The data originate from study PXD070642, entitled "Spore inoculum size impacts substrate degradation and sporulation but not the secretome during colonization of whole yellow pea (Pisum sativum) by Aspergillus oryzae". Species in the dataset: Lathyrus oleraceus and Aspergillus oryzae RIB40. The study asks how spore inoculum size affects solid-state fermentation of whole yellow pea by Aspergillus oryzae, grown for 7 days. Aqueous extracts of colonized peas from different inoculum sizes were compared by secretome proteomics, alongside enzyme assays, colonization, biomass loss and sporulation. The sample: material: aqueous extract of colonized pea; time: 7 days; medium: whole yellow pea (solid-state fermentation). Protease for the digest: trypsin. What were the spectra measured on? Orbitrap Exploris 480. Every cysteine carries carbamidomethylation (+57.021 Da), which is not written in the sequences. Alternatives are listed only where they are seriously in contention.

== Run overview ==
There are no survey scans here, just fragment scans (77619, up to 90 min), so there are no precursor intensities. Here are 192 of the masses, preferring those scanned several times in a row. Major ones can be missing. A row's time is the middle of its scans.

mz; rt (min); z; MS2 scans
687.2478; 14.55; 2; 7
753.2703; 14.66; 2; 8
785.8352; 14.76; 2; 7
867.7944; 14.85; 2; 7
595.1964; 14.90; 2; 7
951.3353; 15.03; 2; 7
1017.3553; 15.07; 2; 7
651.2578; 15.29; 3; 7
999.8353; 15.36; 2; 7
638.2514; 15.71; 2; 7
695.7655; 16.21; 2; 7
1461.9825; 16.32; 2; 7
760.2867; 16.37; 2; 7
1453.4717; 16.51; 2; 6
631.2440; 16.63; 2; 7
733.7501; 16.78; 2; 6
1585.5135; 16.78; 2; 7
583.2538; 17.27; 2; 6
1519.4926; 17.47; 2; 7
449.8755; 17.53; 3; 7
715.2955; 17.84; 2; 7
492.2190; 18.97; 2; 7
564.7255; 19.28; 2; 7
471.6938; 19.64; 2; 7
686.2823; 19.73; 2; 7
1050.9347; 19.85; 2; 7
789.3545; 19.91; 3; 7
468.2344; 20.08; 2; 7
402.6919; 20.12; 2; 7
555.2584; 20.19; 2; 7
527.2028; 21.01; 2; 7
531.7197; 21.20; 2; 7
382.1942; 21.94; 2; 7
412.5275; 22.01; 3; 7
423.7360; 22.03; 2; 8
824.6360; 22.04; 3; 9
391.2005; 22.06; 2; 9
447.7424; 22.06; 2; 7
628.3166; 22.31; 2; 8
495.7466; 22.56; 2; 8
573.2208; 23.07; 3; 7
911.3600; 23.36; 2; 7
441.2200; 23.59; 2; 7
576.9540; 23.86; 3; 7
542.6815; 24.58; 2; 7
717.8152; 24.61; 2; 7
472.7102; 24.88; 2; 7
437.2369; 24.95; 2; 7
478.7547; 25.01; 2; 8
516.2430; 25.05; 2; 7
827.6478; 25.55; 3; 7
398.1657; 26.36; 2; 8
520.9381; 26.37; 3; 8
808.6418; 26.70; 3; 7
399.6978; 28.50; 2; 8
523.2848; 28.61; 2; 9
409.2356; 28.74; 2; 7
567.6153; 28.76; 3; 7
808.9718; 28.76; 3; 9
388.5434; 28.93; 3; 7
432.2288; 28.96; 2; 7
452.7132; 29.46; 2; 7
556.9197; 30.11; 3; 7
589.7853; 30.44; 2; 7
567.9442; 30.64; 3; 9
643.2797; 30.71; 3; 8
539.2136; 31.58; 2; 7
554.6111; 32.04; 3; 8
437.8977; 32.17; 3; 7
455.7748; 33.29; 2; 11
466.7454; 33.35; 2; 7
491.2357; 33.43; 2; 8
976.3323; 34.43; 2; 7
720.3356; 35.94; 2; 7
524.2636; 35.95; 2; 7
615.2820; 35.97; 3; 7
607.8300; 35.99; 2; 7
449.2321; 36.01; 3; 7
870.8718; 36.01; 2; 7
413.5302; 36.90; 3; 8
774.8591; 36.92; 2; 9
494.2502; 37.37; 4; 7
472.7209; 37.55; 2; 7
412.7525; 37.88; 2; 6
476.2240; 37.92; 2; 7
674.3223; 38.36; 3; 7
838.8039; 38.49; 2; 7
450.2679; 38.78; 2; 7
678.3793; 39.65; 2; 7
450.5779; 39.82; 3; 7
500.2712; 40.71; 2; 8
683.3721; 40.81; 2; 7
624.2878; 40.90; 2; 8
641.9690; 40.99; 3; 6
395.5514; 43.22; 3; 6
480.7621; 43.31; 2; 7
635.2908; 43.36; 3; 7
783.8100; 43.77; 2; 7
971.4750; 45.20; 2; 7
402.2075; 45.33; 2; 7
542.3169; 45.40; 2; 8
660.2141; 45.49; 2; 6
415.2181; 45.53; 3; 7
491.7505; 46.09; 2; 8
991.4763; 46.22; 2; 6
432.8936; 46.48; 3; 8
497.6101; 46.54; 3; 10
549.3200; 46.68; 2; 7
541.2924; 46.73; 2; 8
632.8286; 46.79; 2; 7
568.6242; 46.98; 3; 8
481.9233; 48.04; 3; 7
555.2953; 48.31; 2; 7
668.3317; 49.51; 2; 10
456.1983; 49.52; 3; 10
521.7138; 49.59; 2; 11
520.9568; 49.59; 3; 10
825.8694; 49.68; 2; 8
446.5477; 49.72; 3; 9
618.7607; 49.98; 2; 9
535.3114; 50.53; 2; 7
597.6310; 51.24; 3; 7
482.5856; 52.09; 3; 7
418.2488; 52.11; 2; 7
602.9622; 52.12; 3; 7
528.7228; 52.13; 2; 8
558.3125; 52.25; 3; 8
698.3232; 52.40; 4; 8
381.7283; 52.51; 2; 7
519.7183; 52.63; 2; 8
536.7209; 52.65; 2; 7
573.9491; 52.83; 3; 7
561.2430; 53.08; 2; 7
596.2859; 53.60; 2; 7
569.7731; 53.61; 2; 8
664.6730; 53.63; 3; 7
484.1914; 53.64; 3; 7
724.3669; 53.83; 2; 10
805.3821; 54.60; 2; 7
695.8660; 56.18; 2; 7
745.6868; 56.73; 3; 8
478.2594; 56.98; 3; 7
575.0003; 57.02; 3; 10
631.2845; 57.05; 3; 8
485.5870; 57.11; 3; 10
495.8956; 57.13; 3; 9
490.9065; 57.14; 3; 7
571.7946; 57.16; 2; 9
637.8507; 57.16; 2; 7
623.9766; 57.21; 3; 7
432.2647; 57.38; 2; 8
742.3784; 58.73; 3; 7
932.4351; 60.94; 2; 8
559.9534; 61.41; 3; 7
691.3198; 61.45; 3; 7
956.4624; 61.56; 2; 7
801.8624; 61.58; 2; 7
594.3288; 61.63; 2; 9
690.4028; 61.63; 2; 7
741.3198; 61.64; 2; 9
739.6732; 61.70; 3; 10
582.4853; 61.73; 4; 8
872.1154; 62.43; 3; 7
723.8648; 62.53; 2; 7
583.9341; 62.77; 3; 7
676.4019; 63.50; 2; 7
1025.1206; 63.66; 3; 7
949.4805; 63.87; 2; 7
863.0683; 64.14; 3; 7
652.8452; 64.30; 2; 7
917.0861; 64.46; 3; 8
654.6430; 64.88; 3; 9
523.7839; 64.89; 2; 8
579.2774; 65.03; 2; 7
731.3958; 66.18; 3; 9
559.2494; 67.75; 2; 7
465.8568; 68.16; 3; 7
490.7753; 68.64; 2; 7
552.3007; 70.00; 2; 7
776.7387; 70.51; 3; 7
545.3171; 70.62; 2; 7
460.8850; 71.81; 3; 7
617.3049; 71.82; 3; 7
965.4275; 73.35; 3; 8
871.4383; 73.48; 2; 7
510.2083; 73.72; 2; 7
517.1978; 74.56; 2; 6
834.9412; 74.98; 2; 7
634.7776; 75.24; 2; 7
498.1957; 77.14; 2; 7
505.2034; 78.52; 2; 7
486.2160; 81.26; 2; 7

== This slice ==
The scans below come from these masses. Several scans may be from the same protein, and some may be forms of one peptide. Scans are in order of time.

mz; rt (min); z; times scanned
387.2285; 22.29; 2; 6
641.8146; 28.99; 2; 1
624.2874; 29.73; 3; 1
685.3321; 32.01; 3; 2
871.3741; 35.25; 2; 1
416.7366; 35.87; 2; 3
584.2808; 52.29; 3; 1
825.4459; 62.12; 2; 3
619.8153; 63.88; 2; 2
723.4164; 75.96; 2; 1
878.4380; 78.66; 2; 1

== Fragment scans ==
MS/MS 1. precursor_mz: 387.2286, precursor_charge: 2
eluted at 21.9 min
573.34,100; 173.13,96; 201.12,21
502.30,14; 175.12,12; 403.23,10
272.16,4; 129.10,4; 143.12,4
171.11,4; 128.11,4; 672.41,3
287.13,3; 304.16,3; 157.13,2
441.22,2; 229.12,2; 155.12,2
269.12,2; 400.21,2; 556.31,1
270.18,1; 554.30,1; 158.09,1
Peptide: TVAVVER
Est. probability: 99%
Protein: Beta-cyclopiazonate dehydrogenase (cpaO, Q2UG11)
Peak annotations:
internal VA-CO: 143.12
y(1)-NH3: 158.09
internal VA: 171.11
a(2): 173.13
y(1): 175.12
b(2): 201.12
internal VE: 229.12
internal VAV: 270.18
b(3): 272.16
y(2)-NH3: 287.13
y(2): 304.16
y(3): 403.23
y(4): 502.30
y(5)-NH3: 556.31
y(5): 573.34
y(6): 672.41

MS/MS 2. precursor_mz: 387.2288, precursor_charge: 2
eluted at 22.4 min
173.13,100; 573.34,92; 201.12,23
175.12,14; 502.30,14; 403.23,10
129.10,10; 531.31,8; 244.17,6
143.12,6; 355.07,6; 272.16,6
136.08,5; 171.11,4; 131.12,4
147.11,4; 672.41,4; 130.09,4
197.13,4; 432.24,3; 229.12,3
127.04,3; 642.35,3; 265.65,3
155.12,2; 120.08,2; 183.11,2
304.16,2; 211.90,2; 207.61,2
The same precursor as scan 1 and at about the same time. Shared peaks include that scan's b(2), b(3), y(1), y(2), y(3), y(4), y(5) and y(6).
Peptide: TVAVVER
Est. probability: 99%
Protein: Beta-cyclopiazonate dehydrogenase (cpaO, Q2UG11)
Peak annotations:
internal VA-CO: 143.12
internal VA: 171.11
a(2): 173.13
y(1): 175.12
b(2)-H2O: 183.11
b(2): 201.12
internal VE: 229.12
a(3): 244.17
b(3): 272.16
y(2): 304.16
y(3): 403.23
y(4): 502.30
y(5): 573.34
y(6): 672.41

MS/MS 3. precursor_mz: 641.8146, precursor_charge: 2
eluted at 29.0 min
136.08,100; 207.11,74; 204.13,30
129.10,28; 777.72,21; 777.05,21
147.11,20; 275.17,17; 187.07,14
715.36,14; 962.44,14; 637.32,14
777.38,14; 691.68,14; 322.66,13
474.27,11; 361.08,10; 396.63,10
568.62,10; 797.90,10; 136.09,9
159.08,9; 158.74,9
Peptide: unknown

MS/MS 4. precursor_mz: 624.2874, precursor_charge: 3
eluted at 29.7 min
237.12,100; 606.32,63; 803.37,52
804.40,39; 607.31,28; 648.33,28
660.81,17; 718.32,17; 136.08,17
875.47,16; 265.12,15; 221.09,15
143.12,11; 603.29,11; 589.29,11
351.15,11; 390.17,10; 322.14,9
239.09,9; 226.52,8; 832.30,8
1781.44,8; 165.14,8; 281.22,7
Peptide: TYGLDDESNAGVSEERK via the M+1 peak
Est. probability: 90%
Protein: DNA, SC026 (AO090026000662, Q2UED6)
Peak annotations:
imm(Y): 136.08
a(2): 237.12
b(2): 265.12
b(3): 322.14
y(11)++: 603.29
y(5): 648.33
y(12)++: 660.81
y(13)++: 718.32
y(15)++: 803.37

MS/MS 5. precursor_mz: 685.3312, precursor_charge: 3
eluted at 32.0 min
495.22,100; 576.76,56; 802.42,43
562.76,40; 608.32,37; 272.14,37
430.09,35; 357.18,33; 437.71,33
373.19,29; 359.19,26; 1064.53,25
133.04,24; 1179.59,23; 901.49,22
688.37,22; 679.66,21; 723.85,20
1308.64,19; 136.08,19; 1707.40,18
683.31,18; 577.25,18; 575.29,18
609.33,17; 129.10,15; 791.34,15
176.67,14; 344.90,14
Peptide: RDPAPAHEDYVNLNTGQR via the M+1 peak
Est. probability: 99%
Protein: Beta-cyclopiazonate dehydrogenase (cpaO, Q2UG11)
Peak annotations:
imm(Y): 136.08
b(2): 272.14
b(7)++: 373.19
b(8)++: 437.71
b(9)++: 495.22
y(5): 575.29
b(10)++: 576.76
b(6): 608.32
b(12)++: 683.31
y(6): 688.37
y(7): 802.42
y(8): 901.49
y(9): 1064.53
y(10): 1179.59

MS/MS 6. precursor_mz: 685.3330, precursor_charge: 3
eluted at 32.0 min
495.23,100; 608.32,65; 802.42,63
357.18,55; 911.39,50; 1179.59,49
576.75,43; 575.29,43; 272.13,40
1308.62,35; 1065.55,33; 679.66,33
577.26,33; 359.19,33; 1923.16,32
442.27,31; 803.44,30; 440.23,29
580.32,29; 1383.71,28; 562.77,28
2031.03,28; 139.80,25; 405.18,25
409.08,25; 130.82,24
Peptide: RDPAPAHEDYVNLNTGQR via the M+1 peak
Est. probability: 99%
Protein: Beta-cyclopiazonate dehydrogenase (cpaO, Q2UG11)
Peak annotations:
b(2): 272.13
b(4): 440.23
b(9)++: 495.23
y(5): 575.29
b(10)++: 576.75
a(6): 580.32
b(6): 608.32
y(7): 802.42
y(10): 1179.59
y(11): 1308.62

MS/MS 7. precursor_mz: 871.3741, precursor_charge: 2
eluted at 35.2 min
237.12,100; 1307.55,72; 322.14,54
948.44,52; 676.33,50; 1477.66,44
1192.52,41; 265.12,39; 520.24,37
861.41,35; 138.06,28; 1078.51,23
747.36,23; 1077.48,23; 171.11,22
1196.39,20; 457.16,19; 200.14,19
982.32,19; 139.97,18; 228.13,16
Peptide: TYGLDDESNAGVSEER
Est. probability: 99%
Protein: DNA, SC026 (AO090026000662, Q2UED6)
Peak annotations:
internal GL: 171.11
a(2): 237.12
b(2): 265.12
b(3): 322.14
y(4): 520.24
y(6): 676.33
y(7): 747.36
y(8): 861.41
y(9): 948.44
y(10): 1077.48
y(11): 1192.52
y(12): 1307.55
y(14): 1477.66

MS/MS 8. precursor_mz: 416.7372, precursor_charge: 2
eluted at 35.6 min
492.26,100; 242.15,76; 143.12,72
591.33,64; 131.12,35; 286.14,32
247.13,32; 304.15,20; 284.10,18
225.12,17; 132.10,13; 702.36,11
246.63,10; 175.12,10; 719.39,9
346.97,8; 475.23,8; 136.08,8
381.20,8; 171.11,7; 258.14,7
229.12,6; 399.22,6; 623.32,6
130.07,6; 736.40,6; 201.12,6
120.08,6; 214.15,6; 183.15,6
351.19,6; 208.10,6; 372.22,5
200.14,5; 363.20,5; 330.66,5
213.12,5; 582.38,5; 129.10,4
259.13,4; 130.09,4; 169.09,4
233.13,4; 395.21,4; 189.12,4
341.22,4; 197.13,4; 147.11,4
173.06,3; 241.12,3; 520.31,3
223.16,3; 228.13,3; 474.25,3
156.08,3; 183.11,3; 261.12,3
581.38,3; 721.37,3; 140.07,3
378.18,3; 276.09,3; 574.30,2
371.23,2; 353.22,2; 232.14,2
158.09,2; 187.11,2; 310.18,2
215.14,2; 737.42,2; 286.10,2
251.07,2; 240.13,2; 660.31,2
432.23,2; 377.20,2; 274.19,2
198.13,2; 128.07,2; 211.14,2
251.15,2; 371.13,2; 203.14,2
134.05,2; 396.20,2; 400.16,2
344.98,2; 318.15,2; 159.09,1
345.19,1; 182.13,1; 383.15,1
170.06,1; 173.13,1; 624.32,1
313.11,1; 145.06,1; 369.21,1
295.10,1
Peptide: LQVPYGR
Est. probability: 99%
Protein: Beta-cyclopiazonate dehydrogenase (cpaO, Q2UG11)
Peak annotations:
imm(Y): 136.08
y(1)-NH3: 158.09
y(1): 175.12
internal VP: 197.13
internal QV-CO: 200.14
a(2): 214.15
b(2)-NH3: 225.12
internal QV: 228.13
y(2): 232.14
internal PY-CO: 233.13
b(2): 242.15
y(4)++: 246.63
internal PY: 261.12
internal PYG: 318.15
b(3): 341.22
y(3)-H2O: 377.20
y(3)-NH3: 378.18
y(3): 395.21
y(4)-H2O: 474.25
y(4)-NH3: 475.23
y(4): 492.26
y(5)-NH3: 574.30
y(5): 591.33
y(6)-NH3: 702.36
y(6): 719.39

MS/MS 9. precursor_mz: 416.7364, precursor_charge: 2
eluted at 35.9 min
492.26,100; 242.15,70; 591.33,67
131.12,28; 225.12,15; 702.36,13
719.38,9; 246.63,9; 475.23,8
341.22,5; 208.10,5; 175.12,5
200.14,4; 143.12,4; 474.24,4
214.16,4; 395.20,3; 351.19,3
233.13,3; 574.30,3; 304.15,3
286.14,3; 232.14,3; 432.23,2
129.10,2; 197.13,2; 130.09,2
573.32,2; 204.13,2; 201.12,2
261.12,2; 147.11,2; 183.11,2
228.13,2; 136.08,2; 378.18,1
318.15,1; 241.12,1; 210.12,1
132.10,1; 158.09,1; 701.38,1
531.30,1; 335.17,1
Same precursor as scan 8 and at about the same time. Recurring here: scan 8's b(3), y(1), y(2), y(3), y(4), y(4)++, y(5) and y(6).
Peptide: LQVPYGR
Est. probability: 99%
Protein: Beta-cyclopiazonate dehydrogenase (cpaO, Q2UG11)
Peak annotations:
imm(Y): 136.08
y(1)-NH3: 158.09
y(1): 175.12
internal VP: 197.13
internal QV-CO: 200.14
a(2): 214.16
b(2)-NH3: 225.12
internal QV: 228.13
y(2): 232.14
internal PY-CO: 233.13
b(2): 242.15
y(4)++: 246.63
internal PY: 261.12
internal PYG: 318.15
b(3): 341.22
y(3)-NH3: 378.18
y(3): 395.20
y(4)-H2O: 474.24
y(4)-NH3: 475.23
y(4): 492.26
y(5)-NH3: 574.30
y(5): 591.33
y(6)-NH3: 702.36
y(6): 719.38

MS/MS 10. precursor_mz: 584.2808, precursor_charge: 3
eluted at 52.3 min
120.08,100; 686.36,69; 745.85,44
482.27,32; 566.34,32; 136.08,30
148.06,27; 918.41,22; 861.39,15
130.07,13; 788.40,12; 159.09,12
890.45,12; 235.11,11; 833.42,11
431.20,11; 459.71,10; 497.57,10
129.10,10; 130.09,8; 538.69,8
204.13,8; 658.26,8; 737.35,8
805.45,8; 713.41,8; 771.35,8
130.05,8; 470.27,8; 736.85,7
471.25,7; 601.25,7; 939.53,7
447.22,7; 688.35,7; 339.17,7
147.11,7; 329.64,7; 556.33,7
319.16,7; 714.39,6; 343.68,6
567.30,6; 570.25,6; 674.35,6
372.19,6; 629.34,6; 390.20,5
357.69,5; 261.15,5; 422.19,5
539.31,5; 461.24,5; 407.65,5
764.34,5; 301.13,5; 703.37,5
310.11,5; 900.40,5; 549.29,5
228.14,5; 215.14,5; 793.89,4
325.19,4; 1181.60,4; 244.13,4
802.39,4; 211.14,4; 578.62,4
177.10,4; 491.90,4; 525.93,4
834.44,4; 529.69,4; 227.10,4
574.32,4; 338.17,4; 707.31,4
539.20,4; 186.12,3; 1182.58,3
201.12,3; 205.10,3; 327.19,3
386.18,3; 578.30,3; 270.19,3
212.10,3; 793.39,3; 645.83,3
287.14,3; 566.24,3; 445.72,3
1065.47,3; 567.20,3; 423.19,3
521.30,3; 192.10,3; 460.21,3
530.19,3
Peptide: RLPDFGFGPGHHGDIE
Est. probability: 99%
Protein: DNA, SC026 (AO090026000662, Q2UED6)
Peak annotations:
imm(F): 120.08
y(1)-H2O: 130.05
y(1): 148.06
internal FG-CO: 177.10
internal FG: 205.10
internal LP: 211.14
internal GPG: 212.10
y(2): 261.15
b(2): 270.19
internal HGD: 310.11
b(6)++: 343.68
y(8)-H2O++: 422.19
y(8)++: 431.20
y(9)++: 459.71
b(4): 482.27
y(5): 570.25
internal PGHHGD: 601.25
b(5): 629.34
b(6): 686.36
y(6): 707.31
b(14)-H2O++: 736.85
b(14)-NH3++: 737.35
b(14)++: 745.85
y(7): 764.34
b(15)-H2O++: 793.39
b(15)-NH3++: 793.89
b(15)++: 802.39
b(7): 833.42
y(8): 861.39
b(8): 890.45
y(9)-H2O: 900.40
y(9): 918.41
y(10): 1065.47
b(11): 1181.60

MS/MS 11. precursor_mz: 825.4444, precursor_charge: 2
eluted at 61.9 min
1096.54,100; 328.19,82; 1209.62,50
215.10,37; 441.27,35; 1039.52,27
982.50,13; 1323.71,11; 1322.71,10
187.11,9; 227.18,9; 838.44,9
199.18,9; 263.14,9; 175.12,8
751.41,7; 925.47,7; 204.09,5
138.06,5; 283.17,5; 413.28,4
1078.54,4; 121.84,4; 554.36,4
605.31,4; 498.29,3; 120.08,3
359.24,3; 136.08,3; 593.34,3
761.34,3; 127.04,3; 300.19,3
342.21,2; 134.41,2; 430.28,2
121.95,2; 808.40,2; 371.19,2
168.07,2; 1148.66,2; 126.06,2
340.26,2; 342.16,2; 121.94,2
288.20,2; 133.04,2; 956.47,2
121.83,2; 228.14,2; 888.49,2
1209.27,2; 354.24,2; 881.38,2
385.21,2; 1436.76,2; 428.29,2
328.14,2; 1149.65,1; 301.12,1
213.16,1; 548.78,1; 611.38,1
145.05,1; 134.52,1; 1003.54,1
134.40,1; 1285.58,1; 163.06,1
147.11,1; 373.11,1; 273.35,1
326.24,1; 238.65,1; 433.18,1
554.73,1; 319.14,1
Peptide: DVIILGGGSSGTYAAIR
Est. probability: 99%
Protein: Beta-cyclopiazonate dehydrogenase (cpaO, Q2UG11)
Peak annotations:
imm(Y): 136.08
y(1): 175.12
a(2): 187.11
internal II-CO: 199.18
internal VI: 213.16
b(2): 215.10
internal II: 227.18
internal LGG: 228.14
y(2): 288.20
a(3): 300.19
b(3): 328.19
internal IIL: 340.26
y(3): 359.24
a(4): 413.28
y(4): 430.28
b(4): 441.27
b(5): 554.36
y(5): 593.34
y(13)++: 605.31
b(6): 611.38
y(7): 751.41
y(8): 838.44
y(9): 925.47
y(10): 982.50
y(11): 1039.52
y(12): 1096.54
y(13): 1209.62
y(14): 1322.71
y(14) iso1: 1323.71

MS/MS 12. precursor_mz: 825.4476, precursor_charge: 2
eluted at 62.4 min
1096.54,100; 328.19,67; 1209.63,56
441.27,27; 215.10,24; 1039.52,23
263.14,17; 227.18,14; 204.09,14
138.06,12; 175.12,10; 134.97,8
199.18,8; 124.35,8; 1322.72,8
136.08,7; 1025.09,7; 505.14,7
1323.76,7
The same precursor as scan 11 and at about the same time. The peaks in common include that scan's b(2), b(3), b(4), y(1), y(11), y(12), y(13) and y(14).
Peptide: DVIILGGGSSGTYAAIR
Est. probability: 90%
Protein: Beta-cyclopiazonate dehydrogenase (cpaO, Q2UG11)
Peak annotations:
imm(Y): 136.08
y(1): 175.12
internal II-CO: 199.18
b(2): 215.10
internal II: 227.18
b(3): 328.19
b(4): 441.27
y(11): 1039.52
y(12): 1096.54
y(13): 1209.63
y(14): 1322.72

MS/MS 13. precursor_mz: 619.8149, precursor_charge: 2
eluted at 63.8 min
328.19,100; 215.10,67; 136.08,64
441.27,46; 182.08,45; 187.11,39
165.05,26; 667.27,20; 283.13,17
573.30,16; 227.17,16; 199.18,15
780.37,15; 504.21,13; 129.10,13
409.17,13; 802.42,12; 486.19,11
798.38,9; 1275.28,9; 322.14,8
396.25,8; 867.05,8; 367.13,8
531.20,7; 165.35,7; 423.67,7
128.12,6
Against scan 11, the neutral mass is about 411.26 Da lighter. Recurring here: scan 11's b(2), b(3) and b(4). Shifted by that mass: scan 11's y(5) to 182.08 (y(1) here).
Peptide: DVIILGGGSSGTY
Est. probability: 90%
Protein: Beta-cyclopiazonate dehydrogenase (cpaO, Q2UG11)
Peak annotations:
imm(Y): 136.08
y(1): 182.08
a(2): 187.11
internal II-CO: 199.18
b(2): 215.10
internal II: 227.17
y(2): 283.13
y(3)-H2O: 322.14
b(3): 328.19
y(4)-H2O: 409.17
b(4): 441.27
y(8)-H2O: 667.27

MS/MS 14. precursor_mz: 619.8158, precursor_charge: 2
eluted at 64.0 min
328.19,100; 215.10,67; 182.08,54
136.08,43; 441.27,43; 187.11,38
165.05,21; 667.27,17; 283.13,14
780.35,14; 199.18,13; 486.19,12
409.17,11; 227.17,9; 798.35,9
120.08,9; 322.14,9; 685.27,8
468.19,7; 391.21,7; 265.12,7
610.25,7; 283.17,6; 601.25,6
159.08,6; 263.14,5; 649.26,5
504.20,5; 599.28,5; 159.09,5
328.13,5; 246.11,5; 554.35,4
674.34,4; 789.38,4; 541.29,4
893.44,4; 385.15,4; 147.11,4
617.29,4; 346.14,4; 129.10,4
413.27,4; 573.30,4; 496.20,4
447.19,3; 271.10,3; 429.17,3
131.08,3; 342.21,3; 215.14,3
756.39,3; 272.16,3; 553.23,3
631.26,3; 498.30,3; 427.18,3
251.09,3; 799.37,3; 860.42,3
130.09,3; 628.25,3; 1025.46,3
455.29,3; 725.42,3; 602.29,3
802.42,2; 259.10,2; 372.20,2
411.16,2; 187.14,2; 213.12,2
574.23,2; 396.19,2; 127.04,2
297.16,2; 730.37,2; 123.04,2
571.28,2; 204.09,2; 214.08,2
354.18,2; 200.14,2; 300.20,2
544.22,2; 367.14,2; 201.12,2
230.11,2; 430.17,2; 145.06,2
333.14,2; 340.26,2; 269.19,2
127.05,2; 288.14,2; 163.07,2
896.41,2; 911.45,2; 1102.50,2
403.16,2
Same precursor as scan 13 and at about the same time. The peaks in common include scan 13's b(2), b(3), b(4), y(1) and y(2).
Peptide: DVIILGGGSSGTY
Est. probability: 99%
Protein: Beta-cyclopiazonate dehydrogenase (cpaO, Q2UG11)
Peak annotations:
internal GS-H2O: 127.05
internal GT-CO: 131.08
imm(Y): 136.08
internal GS: 145.06
internal GT: 159.08
y(1): 182.08
a(2): 187.11
internal II-CO: 199.18
b(2): 215.10
internal II: 227.17
internal SGT: 246.11
internal GGGS: 259.10
y(2)-H2O: 265.12
y(2): 283.13
a(3): 300.20
y(3)-H2O: 322.14
b(3): 328.19
internal SSGT: 333.14
internal IIL: 340.26
y(4)-H2O: 409.17
a(4): 413.27
y(4): 427.18
b(4): 441.27
y(5)-H2O: 496.20
y(6)-H2O: 553.23
b(5): 554.35
y(7)-H2O: 610.25
y(7): 628.25
y(8)-H2O: 667.27
y(8): 685.27
b(8): 725.42
y(9)-H2O: 780.35
y(9): 798.35
y(10)-H2O: 893.44
y(10): 911.45

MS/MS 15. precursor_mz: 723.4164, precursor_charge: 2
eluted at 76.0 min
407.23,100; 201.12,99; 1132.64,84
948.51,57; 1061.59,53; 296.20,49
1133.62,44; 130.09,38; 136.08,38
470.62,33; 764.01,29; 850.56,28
Peptide: ISIALEELGLPYK
Est. probability: 90%
Protein: DNA, SC003 (AO090003000631, Q2UKX6)
Peak annotations:
y(1)-NH3: 130.09
imm(Y): 136.08
b(2): 201.12
b(3)-H2O: 296.20
y(3): 407.23
y(8): 948.51
y(9): 1061.59
y(10): 1132.64

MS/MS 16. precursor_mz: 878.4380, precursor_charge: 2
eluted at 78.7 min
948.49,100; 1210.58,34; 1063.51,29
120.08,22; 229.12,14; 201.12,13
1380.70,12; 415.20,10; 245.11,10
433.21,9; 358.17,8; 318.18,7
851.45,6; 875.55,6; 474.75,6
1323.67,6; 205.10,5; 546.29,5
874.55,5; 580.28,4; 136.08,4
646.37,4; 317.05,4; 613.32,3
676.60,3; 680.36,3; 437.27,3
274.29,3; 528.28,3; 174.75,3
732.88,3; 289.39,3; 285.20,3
Peptide: EVFGLFDPGNTGFVTR
Est. probability: 90%
Protein: DNA, SC026 (AO090026000662, Q2UED6)
Peak annotations:
imm(F): 120.08
a(2): 201.12
internal FG: 205.10
b(2): 229.12
internal FGL: 318.18
b(3)-H2O: 358.17
b(4)-H2O: 415.20
b(4): 433.21
y(9)++: 474.75
b(5)-H2O: 528.28
b(5): 546.29
y(8): 851.45
y(9): 948.49
y(10): 1063.51
y(11): 1210.58
y(12): 1323.67
y(13): 1380.70

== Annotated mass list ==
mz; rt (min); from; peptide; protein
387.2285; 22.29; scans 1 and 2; TVAVVER; cpaO
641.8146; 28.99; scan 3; unlabelled; -
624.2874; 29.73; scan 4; TYGLDDESNAGVSEERK via the M+1 peak; DNA, SC026 (Q2UED6)
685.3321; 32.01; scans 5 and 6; RDPAPAHEDYVNLNTGQR via the M+1 peak; cpaO
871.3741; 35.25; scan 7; TYGLDDESNAGVSEER; DNA, SC026 (Q2UED6)
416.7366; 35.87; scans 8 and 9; LQVPYGR; cpaO
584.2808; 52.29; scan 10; RLPDFGFGPGHHGDIE; DNA, SC026 (Q2UED6)
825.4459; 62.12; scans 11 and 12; DVIILGGGSSGTYAAIR; cpaO
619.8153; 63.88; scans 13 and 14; DVIILGGGSSGTY; cpaO
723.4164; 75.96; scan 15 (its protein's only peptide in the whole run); ISIALEELGLPYK; DNA, SC003 (Q2UKX6) (rests on one peptide)
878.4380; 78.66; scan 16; EVFGLFDPGNTGFVTR; DNA, SC026 (Q2UED6)

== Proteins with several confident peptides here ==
- Scans 1, 2, 5, 6, 8, 9, 11, 12, 13 and 14: 5 peptides of Beta-cyclopiazonate dehydrogenase (cpaO, Q2UG11). These scans cover residues 32-48, 55-61 and 100-124 of its 455 residues.
- Scans 4, 7, 10 and 16: 4 peptides of DNA, SC026 (AO090026000662, Q2UED6). These scans cover residues 75-91, 97-112 and 124-139 of its 203 residues.